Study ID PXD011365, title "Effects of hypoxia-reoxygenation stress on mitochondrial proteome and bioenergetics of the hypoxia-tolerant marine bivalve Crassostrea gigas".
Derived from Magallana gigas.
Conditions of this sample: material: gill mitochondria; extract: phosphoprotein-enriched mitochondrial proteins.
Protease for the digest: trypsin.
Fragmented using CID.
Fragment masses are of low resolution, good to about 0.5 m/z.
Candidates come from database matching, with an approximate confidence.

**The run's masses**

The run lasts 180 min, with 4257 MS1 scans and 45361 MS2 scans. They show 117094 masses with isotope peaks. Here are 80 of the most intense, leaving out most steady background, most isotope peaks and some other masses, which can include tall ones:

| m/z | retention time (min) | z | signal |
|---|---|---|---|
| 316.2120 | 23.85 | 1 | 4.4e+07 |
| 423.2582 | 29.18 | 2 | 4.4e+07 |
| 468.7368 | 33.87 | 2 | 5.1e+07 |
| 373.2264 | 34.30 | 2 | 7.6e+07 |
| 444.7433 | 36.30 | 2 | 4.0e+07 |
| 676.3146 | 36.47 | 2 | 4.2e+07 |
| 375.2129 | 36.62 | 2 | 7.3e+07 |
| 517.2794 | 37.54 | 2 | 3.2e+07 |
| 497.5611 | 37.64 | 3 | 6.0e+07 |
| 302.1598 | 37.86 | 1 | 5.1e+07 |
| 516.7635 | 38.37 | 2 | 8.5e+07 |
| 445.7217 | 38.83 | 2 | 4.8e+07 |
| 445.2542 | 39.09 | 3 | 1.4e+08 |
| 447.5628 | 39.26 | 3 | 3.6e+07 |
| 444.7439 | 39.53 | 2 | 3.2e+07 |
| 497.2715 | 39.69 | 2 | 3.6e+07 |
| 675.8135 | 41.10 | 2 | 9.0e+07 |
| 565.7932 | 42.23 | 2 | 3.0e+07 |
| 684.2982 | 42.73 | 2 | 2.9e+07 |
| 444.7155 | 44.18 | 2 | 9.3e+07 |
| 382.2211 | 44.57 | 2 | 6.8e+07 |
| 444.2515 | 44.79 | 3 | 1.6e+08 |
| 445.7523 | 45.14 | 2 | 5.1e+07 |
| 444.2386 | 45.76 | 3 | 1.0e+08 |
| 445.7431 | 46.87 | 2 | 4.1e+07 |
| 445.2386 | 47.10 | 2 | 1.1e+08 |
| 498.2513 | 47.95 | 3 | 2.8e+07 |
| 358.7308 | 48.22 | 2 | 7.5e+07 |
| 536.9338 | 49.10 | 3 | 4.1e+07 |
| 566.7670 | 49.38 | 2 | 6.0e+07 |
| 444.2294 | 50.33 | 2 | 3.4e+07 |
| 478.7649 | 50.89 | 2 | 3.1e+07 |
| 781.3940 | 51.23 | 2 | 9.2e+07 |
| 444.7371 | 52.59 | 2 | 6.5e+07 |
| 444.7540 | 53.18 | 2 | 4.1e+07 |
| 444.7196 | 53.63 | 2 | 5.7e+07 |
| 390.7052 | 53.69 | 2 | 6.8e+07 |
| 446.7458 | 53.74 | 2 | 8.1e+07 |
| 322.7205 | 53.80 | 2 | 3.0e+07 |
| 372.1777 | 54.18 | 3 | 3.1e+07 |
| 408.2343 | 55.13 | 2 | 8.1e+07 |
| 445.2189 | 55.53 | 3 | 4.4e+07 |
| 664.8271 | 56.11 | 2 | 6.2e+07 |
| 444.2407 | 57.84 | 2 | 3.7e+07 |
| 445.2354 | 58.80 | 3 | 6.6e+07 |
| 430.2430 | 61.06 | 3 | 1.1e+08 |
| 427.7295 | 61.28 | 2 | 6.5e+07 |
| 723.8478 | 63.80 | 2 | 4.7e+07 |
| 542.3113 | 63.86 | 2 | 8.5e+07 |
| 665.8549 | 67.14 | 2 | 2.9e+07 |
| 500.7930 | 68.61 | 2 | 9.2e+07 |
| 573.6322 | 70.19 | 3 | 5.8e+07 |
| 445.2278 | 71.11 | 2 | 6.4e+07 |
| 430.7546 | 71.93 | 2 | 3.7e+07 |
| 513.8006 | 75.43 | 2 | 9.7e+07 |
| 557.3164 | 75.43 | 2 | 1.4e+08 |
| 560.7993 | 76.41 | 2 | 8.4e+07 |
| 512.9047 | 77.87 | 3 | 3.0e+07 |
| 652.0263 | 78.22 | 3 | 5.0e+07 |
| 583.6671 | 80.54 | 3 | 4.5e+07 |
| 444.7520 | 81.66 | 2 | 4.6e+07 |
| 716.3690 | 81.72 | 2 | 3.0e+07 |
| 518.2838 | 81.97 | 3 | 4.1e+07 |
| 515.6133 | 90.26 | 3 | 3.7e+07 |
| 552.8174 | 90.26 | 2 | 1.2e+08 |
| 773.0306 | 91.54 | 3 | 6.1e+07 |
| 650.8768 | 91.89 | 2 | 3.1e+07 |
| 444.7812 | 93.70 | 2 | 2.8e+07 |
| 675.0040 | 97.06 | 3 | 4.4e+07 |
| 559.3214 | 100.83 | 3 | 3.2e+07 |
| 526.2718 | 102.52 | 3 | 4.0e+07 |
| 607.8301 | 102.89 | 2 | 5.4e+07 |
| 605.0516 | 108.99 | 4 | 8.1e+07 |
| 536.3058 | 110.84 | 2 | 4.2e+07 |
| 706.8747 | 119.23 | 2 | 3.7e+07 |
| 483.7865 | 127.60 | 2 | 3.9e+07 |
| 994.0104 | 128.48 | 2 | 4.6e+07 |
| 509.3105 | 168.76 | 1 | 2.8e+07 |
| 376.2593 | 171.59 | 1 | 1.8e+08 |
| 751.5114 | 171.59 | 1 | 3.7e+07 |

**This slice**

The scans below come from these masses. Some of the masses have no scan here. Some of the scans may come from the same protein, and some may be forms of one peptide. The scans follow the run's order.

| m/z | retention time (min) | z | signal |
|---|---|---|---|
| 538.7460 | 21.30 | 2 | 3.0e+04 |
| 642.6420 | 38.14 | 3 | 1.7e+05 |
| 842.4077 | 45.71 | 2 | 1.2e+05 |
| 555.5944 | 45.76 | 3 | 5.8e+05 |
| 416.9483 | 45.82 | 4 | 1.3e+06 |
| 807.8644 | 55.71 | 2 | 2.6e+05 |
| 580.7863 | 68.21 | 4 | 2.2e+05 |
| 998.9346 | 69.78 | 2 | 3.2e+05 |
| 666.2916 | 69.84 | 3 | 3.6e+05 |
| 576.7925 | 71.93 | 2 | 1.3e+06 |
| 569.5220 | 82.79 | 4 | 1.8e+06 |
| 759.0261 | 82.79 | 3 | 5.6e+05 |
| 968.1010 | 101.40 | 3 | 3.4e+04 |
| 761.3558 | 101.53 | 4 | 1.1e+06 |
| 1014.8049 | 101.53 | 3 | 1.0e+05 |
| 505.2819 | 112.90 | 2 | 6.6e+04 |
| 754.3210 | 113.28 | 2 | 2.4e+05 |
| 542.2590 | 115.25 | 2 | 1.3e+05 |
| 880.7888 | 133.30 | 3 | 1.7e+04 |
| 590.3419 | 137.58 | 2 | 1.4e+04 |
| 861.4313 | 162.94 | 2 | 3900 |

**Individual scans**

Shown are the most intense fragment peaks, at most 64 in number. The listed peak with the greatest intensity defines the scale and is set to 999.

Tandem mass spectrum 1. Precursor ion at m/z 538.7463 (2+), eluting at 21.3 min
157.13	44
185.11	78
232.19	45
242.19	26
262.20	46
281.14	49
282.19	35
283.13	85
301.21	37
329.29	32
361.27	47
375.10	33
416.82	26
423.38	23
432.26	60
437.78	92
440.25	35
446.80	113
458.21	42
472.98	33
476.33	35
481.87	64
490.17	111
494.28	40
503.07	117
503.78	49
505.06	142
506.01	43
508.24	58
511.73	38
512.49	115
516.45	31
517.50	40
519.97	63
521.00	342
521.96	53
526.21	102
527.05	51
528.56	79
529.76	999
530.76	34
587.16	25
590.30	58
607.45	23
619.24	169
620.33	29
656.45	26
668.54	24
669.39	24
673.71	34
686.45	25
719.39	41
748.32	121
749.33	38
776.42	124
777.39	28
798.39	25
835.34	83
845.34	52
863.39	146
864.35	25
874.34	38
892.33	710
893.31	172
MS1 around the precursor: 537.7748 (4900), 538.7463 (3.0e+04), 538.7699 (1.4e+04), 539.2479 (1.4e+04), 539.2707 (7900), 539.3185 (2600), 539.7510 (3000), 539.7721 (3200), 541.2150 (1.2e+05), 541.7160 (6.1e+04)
Labelled peaks:
185.11: b2
232.19: y2
242.19: b3
301.21: a4
329.29: b4
361.27: y3
437.78: y8-18^2
440.25: b5-18
446.80: y8^2
458.21: b5
490.17: y4
503.07: y9^2
529.76: prec-18^2
587.16: b6
619.24: y5
620.33: y5 13C
748.32: y6
749.33: y6 13C
835.34: y7
845.34: b8
892.33: y8
893.31: y8 13C
Call: ALGSEEEEGR [near certain, 99%]
Source protein: Transglutaminase-like domain-containing protein (A0A8W8K4D7, Magallana gigas)

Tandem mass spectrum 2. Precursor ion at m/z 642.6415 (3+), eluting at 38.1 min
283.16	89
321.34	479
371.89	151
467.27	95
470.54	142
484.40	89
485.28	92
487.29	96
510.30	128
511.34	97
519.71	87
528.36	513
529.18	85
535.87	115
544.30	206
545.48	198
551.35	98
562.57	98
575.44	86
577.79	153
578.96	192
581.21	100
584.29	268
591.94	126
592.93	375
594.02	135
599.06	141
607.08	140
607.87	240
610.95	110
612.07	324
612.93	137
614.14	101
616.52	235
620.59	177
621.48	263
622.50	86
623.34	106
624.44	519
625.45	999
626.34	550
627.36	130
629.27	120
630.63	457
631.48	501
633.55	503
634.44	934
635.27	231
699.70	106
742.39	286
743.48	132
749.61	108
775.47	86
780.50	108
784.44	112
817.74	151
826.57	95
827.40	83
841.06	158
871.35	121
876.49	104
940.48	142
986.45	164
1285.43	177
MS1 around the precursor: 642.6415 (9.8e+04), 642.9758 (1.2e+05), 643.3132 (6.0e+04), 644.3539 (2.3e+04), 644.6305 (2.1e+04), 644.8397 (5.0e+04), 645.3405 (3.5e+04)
Labelled peaks:
321.34: y6^2
371.89: y7^2
470.54: b8^2
487.29: y4
510.30: b4
528.36: b9^2
544.30: y5
592.93: b10^2
623.34: y6-18
634.44: b11-18^2
742.39: y7
743.48: y7 13C
775.47: b14-18^2
784.44: b14^2 or a7
841.06: b15^2
871.35: y8
876.49: b16^2
940.48: b8
986.45: y9
1285.43: b11
Call: IC(cam)HVTNSQDETPGQLAR [near certain, 99%]
Source protein: Uncharacterized protein (CGI_10011047, K1PBD9, Magallana gigas)

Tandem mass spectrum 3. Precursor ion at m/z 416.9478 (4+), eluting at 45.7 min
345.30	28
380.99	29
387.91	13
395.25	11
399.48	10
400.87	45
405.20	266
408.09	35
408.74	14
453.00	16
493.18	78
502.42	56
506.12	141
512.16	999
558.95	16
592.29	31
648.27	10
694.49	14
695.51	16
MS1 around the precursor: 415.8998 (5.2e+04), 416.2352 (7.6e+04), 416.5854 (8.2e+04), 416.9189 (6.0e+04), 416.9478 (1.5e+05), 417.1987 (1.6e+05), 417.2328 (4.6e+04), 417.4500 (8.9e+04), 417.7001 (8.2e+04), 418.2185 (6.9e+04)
Labelled peaks:
380.99: y6^2
405.20: y3-18
493.18: y12^3
506.12: y13-18^3
512.16: y13^3
Call: MGSNDREDVTHLYK [near certain, 99%]
Source protein: a variant or close relative of Transglutaminase-like domain-containing protein (A0A8W8K4D7, Magallana gigas)

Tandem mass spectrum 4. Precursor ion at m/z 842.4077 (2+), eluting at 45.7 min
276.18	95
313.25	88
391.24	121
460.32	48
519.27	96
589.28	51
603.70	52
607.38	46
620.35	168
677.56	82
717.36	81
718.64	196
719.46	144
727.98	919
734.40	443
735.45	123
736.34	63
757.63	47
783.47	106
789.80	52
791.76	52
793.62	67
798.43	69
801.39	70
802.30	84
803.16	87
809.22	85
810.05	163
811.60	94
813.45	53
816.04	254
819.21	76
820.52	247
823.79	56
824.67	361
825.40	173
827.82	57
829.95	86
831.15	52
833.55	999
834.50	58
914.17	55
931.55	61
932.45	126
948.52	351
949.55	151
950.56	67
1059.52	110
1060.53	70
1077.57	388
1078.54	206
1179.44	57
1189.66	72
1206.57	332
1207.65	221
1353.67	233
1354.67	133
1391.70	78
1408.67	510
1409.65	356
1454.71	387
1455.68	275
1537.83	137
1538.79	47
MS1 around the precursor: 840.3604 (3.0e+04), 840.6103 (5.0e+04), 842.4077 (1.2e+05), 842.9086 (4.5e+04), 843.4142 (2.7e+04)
Labelled peaks:
276.18: y2
313.25: b3-18
391.24: y3
460.32: b4-18
519.27: y4
589.28: b5-18
607.38: b5
620.35: y5
677.56: y11^2
717.36: y6-17
727.98: y12^2
734.40: y6
735.45: y6 13C
736.34: b6
833.55: prec-18^2
931.55: y8-17
932.45: b8-18
948.52: y8
949.55: y8 13C
1059.52: y9-18
1077.57: y9
1078.54: y9 13C
1189.66: y10-17
1206.57: y10
1207.65: y10 13C
1353.67: y11
1354.67: y11 13C
1391.70: b12-17
1408.67: b12
1409.65: b12 13C
1454.71: y12
1455.68: y12 13C
1537.83: b13
1538.79: b13 13C
Call: TQTFEETINTKDEK [near certain, 99%]
Source protein: Transglutaminase-like domain-containing protein (A0A8W8K4D7, Magallana gigas)

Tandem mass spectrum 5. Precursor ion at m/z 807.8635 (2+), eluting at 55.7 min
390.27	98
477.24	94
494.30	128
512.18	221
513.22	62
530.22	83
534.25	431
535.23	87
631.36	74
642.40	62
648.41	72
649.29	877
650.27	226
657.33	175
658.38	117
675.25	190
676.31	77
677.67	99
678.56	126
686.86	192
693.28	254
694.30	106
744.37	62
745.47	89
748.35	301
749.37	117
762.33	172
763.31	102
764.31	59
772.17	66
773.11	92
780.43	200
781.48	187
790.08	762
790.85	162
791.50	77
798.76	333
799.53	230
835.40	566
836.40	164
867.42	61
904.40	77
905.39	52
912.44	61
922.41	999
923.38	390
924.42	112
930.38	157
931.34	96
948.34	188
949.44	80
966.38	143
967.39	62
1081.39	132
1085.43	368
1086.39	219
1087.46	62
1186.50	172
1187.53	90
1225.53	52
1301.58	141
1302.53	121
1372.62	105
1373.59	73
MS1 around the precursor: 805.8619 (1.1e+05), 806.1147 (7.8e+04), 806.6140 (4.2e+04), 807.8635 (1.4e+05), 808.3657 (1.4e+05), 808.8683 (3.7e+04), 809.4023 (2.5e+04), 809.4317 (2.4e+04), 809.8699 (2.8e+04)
Labelled peaks:
390.27: y3
477.24: y4
512.18: b5-18
530.22: b5
534.25: y5
535.23: y5 13C
631.36: y6-18
642.40: y12-18^2
649.29: y6
650.27: y6 13C
675.25: b6-18
686.86: y13^2
693.28: b6
694.30: b6 13C
748.35: y7
749.37: y7 13C
762.33: b7-18
763.31: b7-18 13C
780.43: b7
798.76: prec-18^2
835.40: y8
836.40: y8 13C
867.42: b8
904.40: y9-18
922.41: y9
923.38: y9 13C
948.34: b9-18
966.38: b9
967.39: b9 13C
1081.39: b10
1085.43: y10
1086.39: y10 13C
1186.50: y11
1187.53: y11 13C
1225.53: b12
1301.58: y12
1302.53: y12 13C
1372.62: y13
1373.59: y13 13C
Call: EIADTYSSVDGSQSR [near certain, 99%]
Source protein: Novel STAND NTPase 3 domain-containing protein (A0A8W8IGG9, Magallana gigas)

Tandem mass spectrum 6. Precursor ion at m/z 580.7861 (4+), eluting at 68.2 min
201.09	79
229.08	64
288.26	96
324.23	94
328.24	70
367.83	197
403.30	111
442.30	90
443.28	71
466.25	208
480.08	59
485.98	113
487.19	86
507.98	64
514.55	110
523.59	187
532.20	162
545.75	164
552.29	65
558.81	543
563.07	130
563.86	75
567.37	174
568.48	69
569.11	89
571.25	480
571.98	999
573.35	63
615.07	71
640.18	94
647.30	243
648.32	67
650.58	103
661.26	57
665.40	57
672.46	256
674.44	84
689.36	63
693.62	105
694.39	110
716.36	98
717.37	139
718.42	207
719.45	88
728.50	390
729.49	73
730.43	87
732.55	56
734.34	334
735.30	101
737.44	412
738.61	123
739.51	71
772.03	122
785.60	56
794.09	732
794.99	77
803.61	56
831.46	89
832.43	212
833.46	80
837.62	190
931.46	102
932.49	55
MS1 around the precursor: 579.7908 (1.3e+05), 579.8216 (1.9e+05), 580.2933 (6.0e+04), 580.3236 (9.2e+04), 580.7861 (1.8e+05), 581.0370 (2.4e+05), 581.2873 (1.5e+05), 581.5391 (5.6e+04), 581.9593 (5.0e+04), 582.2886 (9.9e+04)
Labelled peaks:
288.26: y2
324.23: y5^2
367.83: y6^2
403.30: y3
532.20: y4
558.81: b16^3 or y10-18^2
640.18: b18^3
647.30: y5
648.32: y5 13C
650.58: b12^2
665.40: y12-18^2
674.44: y12^2
716.36: y6-18 or b20^3
717.37: y6-17
728.50: b14-18^2
734.34: y6
735.30: y6 13C
737.44: b14^2
794.09: b15^2
803.61: y14^2
837.62: b16^2
Call: KALGSEEEEGRISSLSDEDLR [near certain, 99%]
Source protein: Transglutaminase-like domain-containing protein (A0A8W8K4D7, Magallana gigas)

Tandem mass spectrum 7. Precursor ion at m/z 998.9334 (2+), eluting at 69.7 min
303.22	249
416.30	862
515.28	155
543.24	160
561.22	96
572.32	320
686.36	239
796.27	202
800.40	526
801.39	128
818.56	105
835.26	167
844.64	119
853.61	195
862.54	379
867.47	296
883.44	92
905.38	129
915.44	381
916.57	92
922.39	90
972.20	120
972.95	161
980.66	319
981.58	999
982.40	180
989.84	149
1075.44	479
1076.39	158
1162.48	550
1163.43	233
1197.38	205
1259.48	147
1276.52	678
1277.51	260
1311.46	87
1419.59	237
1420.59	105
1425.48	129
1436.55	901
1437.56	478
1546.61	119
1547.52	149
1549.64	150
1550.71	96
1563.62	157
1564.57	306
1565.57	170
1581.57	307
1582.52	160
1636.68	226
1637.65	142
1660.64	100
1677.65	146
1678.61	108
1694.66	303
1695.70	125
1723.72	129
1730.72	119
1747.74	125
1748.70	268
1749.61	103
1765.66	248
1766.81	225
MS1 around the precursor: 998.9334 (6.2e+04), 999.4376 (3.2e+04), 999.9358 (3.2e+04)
Labelled peaks:
303.22: y3
416.30: y4
515.28: y5
543.24: b5-18
561.22: b5
572.32: y6
686.36: y7
800.40: y8
801.39: y8 13C
835.26: b7
862.54: y16^2
905.38: b8-17
915.44: y9
916.57: y9 13C
922.39: b8
989.84: prec-18^2
1075.44: y10
1076.39: y10 13C
1162.48: y11
1163.43: y11 13C
1197.38: b10
1259.48: y12-17
1276.52: y12
1277.51: y12 13C
1311.46: b11
1419.59: y13-17
1420.59: y13-17 13C
1425.48: b12
1436.55: y13
1437.56: y13 13C
1549.64: y14
1550.71: y14 13C
1563.62: b14-18
1564.57: b14-17
1565.57: b14-17 13C
1581.57: b14
1582.52: b14 13C
1636.68: y15
1637.65: y15 13C
1677.65: b15-17
1678.61: b15-17 13C
1694.66: b15
1695.70: b15 13C
1723.72: y16
1747.74: b16-18
1748.70: b16-17
1749.61: b16-17 13C
1765.66: b16
1766.81: b16 13C
Call: C(cam)LSSLC(cam)NSC(cam)DNNGVLAGR [near certain, 99%]
Source protein: Transglutaminase-like domain-containing protein (A0A8W8K4D7, Magallana gigas)

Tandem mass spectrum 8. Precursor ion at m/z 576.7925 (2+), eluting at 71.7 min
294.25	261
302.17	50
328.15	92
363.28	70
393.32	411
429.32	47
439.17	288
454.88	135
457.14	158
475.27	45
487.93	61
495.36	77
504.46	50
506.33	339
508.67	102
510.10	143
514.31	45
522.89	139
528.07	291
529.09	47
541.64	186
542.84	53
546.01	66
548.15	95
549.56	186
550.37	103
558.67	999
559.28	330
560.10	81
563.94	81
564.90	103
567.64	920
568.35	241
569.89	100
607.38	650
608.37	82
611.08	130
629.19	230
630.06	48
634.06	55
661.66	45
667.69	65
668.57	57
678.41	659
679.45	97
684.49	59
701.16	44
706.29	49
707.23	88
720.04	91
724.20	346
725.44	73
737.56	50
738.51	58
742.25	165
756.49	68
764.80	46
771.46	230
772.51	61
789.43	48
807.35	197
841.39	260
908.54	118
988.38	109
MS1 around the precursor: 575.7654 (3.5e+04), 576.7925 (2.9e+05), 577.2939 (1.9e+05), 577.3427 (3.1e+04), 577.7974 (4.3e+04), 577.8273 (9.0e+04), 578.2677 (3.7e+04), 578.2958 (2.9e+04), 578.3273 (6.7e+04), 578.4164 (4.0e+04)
Labelled peaks:
294.25: y2
328.15: b3-18
393.32: y3
454.88: y8^2
457.14: b4-18
475.27: b4
506.33: y4
567.64: prec-18^2
607.38: y5
608.37: y5 13C
629.19: b6-18
630.06: b6-18 13C
678.41: y6
679.45: y6 13C
742.25: b7-18
789.43: y7-18
807.35: y7
841.39: b8-18
908.54: y8
988.38: b9-18
Call: EDTEATIVFK [near certain, 99%]
Source protein: Transglutaminase-like domain-containing protein (A0A8W8K4D7, Magallana gigas)

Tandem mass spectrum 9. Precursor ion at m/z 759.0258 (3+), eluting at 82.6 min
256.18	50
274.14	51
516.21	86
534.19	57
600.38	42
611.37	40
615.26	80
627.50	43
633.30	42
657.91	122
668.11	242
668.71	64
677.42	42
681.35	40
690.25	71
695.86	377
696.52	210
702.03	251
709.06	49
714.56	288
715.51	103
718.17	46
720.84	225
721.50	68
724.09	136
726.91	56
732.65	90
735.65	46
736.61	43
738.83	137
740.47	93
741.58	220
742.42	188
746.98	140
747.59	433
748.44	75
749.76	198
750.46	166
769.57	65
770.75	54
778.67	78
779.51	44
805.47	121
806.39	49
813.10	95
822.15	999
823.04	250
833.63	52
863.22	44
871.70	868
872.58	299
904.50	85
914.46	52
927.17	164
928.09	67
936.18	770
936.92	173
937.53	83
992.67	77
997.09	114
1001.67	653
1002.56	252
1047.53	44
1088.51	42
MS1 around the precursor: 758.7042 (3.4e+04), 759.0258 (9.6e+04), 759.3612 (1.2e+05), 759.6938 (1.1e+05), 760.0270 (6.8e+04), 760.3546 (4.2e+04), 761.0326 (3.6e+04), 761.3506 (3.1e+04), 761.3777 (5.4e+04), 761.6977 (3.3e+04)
Labelled peaks:
256.18: b3-18
274.14: b3
516.21: b5-18
534.19: b5
600.38: y11^2
611.37: y5
615.26: b6-18
633.30: b6
657.91: y12^2
668.11: y18^3
714.56: y13^2
720.84: y20^3
778.67: y14^2
805.47: y7
806.39: y7 13C
813.10: y15-18^2
822.15: y15^2
871.70: y16^2
904.50: y8
914.46: b17^2
927.17: y17-18^2
936.18: y17^2
1001.67: y18^2
Call: DGTMEVSQIDHSAVGHYISTK [near certain, 99%]
Source protein: Transglutaminase-like domain-containing protein (A0A8W8K4D7, Magallana gigas)

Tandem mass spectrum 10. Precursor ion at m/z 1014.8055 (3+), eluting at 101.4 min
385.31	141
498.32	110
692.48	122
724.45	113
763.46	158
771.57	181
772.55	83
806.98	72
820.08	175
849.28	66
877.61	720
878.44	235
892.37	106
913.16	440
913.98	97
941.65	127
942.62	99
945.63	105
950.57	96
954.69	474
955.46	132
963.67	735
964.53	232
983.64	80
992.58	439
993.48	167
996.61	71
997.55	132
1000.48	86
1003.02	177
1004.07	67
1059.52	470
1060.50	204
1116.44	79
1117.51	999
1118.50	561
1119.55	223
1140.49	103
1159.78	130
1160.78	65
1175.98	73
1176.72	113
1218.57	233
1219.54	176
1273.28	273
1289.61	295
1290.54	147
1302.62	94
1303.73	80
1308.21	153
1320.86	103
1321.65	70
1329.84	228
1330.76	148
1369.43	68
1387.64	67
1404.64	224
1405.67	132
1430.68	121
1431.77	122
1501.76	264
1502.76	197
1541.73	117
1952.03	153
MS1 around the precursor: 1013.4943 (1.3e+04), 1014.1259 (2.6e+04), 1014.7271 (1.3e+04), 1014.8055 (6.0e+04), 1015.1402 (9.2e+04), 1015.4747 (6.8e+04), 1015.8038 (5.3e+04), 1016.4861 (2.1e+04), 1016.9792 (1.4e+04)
Labelled peaks:
385.31: b3
498.32: b4
692.48: y6
724.45: b6
763.46: y7
771.57: y14^2
806.98: y15^2
820.08: b14^2
849.28: y23^3
877.61: b15^2
892.37: y8
913.16: b16^2
963.67: b17^2
983.64: y18-18^2
992.58: y18^2
1003.02: b18-18^2
1059.52: b9
1060.50: b9 13C
1116.44: b10
1117.51: y10
1118.50: y10 13C
1140.49: b20^2
1175.98: b21^2
1218.57: y11
1273.28: y23^2
1289.61: y12
1290.54: y12 13C
1302.62: b11
1329.84: y24^2
1369.43: b25^2
1404.64: y13
1405.67: y13 13C
1430.68: b12
1431.77: b12 13C
1501.76: b13
1502.76: b13 13C
1541.73: y14
Call: RLDLPEGYDGWQAHDATPQEASEGIMR [near certain, 99%]
Source protein: Transglutaminase-like domain-containing protein (A0A8W8K4D7, Magallana gigas)

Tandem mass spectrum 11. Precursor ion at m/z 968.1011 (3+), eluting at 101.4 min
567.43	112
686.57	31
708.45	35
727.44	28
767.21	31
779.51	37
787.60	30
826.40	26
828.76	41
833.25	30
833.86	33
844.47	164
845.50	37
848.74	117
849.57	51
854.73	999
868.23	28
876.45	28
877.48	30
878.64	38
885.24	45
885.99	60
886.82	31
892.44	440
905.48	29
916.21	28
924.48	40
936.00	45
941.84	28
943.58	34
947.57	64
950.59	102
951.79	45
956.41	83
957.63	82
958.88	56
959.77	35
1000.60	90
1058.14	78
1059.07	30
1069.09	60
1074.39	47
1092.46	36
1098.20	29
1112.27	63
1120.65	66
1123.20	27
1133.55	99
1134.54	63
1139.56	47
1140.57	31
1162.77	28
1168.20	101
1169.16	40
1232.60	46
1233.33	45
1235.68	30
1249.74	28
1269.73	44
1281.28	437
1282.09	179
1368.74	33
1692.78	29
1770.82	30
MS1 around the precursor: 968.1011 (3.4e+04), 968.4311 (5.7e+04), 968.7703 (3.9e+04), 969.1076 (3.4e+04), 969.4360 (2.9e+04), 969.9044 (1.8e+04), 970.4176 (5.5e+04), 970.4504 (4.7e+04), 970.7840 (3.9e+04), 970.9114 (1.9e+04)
Labelled peaks:
567.43: y10^2
708.45: y6
848.74: y23-18^3 or y23-17^3
854.73: y23^3
892.44: y24^3
1000.60: y18^2
1058.14: y19^2
1098.20: b20^2
1133.55: y10
1134.54: y10 13C
1139.56: y20^2
1168.20: y21^2
1232.60: y22^2
1281.28: y23^2
Call: LDLPEGYDGWQAHDATPQEASEGIM(ox)R [very likely, 90%]
Source protein: Transglutaminase-like domain-containing protein (A0A8W8K4D7, Magallana gigas)

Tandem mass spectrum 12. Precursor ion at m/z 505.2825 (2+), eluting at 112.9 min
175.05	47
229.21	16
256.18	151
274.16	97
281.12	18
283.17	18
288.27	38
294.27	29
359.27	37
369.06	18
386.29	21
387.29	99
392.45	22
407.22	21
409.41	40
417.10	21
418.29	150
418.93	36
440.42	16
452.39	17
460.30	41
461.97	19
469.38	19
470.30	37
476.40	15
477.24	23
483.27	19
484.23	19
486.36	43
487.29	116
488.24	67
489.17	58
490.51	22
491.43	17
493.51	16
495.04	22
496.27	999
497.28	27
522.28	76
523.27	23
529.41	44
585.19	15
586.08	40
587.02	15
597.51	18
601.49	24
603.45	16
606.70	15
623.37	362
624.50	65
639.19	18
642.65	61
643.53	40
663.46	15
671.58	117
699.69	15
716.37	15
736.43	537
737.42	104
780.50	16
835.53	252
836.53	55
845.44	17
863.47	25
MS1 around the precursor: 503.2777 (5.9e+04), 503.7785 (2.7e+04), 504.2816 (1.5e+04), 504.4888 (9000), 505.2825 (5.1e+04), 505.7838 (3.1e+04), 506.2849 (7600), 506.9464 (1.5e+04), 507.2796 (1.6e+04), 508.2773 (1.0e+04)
Labelled peaks:
175.05: b2
256.18: b3-18
274.16: b3
294.27: y2
359.27: a4
387.29: b4
407.22: y3
418.29: y7^2
460.30: a5
470.30: b5-18
488.24: b5
496.27: prec-18^2
522.28: y4
523.27: y4 13C
623.37: y5
624.50: y5 13C
736.43: y6
737.42: y6 13C
835.53: y7
836.53: y7 13C
863.47: b8
Call: SSVLTDLFK [near certain, 99%]
Source protein: O-acyltransferase (A0A8W8M9Q0, Magallana gigas)

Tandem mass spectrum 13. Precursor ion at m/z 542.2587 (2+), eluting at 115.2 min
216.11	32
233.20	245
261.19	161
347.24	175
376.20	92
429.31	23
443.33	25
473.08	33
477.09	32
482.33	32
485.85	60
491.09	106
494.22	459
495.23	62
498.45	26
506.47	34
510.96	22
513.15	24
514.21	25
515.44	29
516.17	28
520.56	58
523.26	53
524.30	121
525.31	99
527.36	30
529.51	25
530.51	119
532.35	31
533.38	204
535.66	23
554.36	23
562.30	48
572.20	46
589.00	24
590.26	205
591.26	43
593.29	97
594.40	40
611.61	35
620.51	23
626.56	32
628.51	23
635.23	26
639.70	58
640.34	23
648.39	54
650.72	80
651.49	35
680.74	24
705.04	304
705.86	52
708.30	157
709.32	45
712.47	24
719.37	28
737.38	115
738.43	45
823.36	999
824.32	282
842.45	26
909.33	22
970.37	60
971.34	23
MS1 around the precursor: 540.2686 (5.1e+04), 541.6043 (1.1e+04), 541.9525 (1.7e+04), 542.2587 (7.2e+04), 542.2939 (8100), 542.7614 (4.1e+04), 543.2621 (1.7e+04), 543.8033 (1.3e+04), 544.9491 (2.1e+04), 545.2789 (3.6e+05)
Labelled peaks:
233.20: a2
261.19: b2
347.24: y3
376.20: b3
491.09: b4
494.22: y4
495.23: y4 13C
533.38: prec-18^2
562.30: a5
572.20: b5-18
590.26: b5
591.26: b5 13C
593.29: y5
594.40: y5 13C
708.30: y6
719.37: b6-18
737.38: b6
738.43: b6 13C
823.36: y7
824.32: y7 13C
909.33: b8
970.37: y8
971.34: y8 13C
Call: LFN(deam)DVFGDR [near certain, 99%]
Source protein: Novel STAND NTPase 3 domain-containing protein (A0A8W8IGG9, Magallana gigas)

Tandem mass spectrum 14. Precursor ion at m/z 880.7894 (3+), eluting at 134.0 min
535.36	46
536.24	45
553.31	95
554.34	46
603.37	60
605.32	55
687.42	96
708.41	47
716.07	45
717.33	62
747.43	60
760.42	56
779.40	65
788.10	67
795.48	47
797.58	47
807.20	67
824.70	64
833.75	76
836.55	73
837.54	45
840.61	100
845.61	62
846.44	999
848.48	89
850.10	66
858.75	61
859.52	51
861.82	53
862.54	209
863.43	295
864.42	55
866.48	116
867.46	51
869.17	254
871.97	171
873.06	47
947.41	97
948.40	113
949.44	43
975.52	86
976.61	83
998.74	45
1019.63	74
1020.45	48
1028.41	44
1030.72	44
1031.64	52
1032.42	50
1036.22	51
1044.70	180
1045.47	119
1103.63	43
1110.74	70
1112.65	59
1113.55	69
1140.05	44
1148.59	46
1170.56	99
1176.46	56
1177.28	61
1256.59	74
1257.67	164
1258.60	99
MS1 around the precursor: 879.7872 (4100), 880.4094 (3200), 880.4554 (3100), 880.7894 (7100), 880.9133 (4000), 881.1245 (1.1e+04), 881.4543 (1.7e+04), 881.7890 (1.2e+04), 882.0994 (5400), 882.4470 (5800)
Labelled peaks:
535.36: b5-18
553.31: b5
554.34: b5 13C
603.37: y5
717.33: y13^2
747.43: y7
779.40: b7
848.48: b8-18
862.54: y8
866.48: b8
867.46: b8 13C
947.41: b17^2
975.52: y9
1044.70: y19^2
1103.63: y10
Call: QPTLLPESPPFTTQQIDGSSLLDR [very likely, 90%]
Source protein: Myeloid leukemia factor 1 (A0A8W8IA90, Magallana gigas)

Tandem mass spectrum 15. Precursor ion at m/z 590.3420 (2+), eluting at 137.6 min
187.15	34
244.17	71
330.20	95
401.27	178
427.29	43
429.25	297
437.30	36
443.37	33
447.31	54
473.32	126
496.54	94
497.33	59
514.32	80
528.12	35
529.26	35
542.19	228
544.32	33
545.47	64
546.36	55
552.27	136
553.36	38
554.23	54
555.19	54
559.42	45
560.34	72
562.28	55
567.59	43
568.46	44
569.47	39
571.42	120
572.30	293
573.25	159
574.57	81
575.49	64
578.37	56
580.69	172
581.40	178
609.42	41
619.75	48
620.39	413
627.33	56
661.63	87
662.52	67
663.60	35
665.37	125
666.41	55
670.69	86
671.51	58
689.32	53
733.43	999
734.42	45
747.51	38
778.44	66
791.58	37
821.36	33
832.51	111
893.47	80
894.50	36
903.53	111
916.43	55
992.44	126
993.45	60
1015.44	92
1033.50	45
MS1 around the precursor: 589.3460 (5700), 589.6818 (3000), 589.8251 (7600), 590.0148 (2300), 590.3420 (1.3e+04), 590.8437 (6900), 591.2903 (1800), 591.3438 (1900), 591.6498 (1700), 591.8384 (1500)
Labelled peaks:
330.20: b3-18
429.25: b4-18
447.31: b4
473.32: y4
560.34: b5
581.40: prec-18^2
620.39: y5
689.32: b6-18
733.43: y6
734.42: y6 13C
821.36: b7
832.51: y7
903.53: y8
916.43: b8-18
1033.50: b9
Call: EFAVLFNLVK [near certain, 99%]
Source protein: Origin recognition complex subunit 1 (CGI_10020354, K1Q150, Magallana gigas)

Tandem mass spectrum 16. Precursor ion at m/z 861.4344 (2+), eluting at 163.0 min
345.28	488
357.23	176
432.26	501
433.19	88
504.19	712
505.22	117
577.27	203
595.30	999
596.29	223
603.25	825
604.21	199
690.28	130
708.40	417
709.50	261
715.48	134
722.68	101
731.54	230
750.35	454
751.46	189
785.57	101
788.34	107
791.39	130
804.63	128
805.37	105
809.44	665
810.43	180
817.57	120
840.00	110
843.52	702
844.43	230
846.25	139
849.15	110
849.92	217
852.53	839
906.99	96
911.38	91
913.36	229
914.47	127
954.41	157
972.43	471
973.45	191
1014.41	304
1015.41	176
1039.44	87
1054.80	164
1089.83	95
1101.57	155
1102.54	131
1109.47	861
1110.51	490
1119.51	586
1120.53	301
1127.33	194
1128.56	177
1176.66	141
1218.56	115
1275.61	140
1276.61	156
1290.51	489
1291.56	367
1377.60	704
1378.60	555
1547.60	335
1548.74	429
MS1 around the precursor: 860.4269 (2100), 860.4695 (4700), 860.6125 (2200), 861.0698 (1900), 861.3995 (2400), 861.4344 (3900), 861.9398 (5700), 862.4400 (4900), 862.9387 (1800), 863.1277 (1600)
Labelled peaks:
345.28: y3
432.26: y4
433.19: y4 13C
504.19: b4
505.22: b4 13C
577.27: y5-18
595.30: y5
596.29: y5 13C
603.25: b5
604.21: b5 13C
690.28: y6-18
708.40: y6
731.54: y12^2
750.35: b6
751.46: b6 13C
791.39: y7-18
805.37: y13^2
809.44: y7
810.43: y7 13C
852.53: prec-18^2
913.36: b7
914.47: b7 13C
972.43: y8
973.45: y8 13C
1014.41: b8
1015.41: b8 13C
1101.57: y9-18
1109.47: b9-18
1110.51: b9-18 13C
1119.51: y9
1120.53: y9 13C
1218.56: y10
1275.61: y11
1290.51: b10
1291.56: b10 13C
1377.60: b11
1378.60: b11 13C
1547.60: b13
Call: (ac)-AFWGVFYTIYSGIR [near certain, 99%]
Source protein: Transglutaminase-like domain-containing protein (A0A8W8K4D7, Magallana gigas)

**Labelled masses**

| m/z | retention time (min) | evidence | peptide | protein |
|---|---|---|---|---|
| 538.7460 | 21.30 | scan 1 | ALGSEEEEGR | Transglutaminase-like domain-containing protein (A0A8W8K4D7) |
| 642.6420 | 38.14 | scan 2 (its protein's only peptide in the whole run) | IC(cam)HVTNSQDETPGQLAR | Uncharacterized protein (K1PBD9) (rests on one peptide) |
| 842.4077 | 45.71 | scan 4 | TQTFEETINTKDEK | Transglutaminase-like domain-containing protein (A0A8W8K4D7) |
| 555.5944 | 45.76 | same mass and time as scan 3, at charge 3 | MGSNDREDVTHLYK | a variant or close relative of Transglutaminase-like domain-containing protein (A0A8W8K4D7) |
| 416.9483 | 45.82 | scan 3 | MGSNDREDVTHLYK | a variant or close relative of Transglutaminase-like domain-containing protein (A0A8W8K4D7) |
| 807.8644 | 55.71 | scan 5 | EIADTYSSVDGSQSR | Novel STAND NTPase 3 domain-containing protein (A0A8W8IGG9) |
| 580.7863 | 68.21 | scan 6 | KALGSEEEEGRISSLSDEDLR | Transglutaminase-like domain-containing protein (A0A8W8K4D7) |
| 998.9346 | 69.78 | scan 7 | C(cam)LSSLC(cam)NSC(cam)DNNGVLAGR | Transglutaminase-like domain-containing protein (A0A8W8K4D7) |
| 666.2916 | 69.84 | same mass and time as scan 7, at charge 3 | C(cam)LSSLC(cam)NSC(cam)DNNGVLAGR | Transglutaminase-like domain-containing protein (A0A8W8K4D7) |
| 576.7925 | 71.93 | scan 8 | EDTEATIVFK | Transglutaminase-like domain-containing protein (A0A8W8K4D7) |
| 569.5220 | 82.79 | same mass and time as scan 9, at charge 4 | DGTMEVSQIDHSAVGHYISTK | Transglutaminase-like domain-containing protein (A0A8W8K4D7) |
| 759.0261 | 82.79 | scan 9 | DGTMEVSQIDHSAVGHYISTK | Transglutaminase-like domain-containing protein (A0A8W8K4D7) |
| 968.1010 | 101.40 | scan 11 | LDLPEGYDGWQAHDATPQEASEGIM(ox)R | Transglutaminase-like domain-containing protein (A0A8W8K4D7) |
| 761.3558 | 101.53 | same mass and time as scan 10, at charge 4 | RLDLPEGYDGWQAHDATPQEASEGIMR | Transglutaminase-like domain-containing protein (A0A8W8K4D7) |
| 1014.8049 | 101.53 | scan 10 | RLDLPEGYDGWQAHDATPQEASEGIMR | Transglutaminase-like domain-containing protein (A0A8W8K4D7) |
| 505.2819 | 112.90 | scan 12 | SSVLTDLFK | O-acyltransferase (A0A8W8M9Q0) |
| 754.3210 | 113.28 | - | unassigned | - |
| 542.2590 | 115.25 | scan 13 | LFN(deam)DVFGDR | Novel STAND NTPase 3 domain-containing protein (A0A8W8IGG9) |
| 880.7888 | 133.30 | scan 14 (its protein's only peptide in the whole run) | QPTLLPESPPFTTQQIDGSSLLDR | Myeloid leukemia factor 1 (A0A8W8IA90) (rests on one peptide) |
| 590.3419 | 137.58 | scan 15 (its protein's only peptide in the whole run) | EFAVLFNLVK | Origin recognition complex subunit 1 (K1Q150) (rests on one peptide) |
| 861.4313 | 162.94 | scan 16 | (ac)-AFWGVFYTIYSGIR | Transglutaminase-like domain-containing protein (A0A8W8K4D7) |

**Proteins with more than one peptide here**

- Scans 1, 3, 4, 6, 7, 8, 9, 10, 11 and 16: 10 peptides of Transglutaminase-like domain-containing protein (A0A8W8K4D7, Magallana gigas) or of its close relatives.
- Scans 5 and 13: 2 peptides of Novel STAND NTPase 3 domain-containing protein (A0A8W8IGG9, Magallana gigas). These scans cover residues 295-309 and 593-601 of its 621 residues.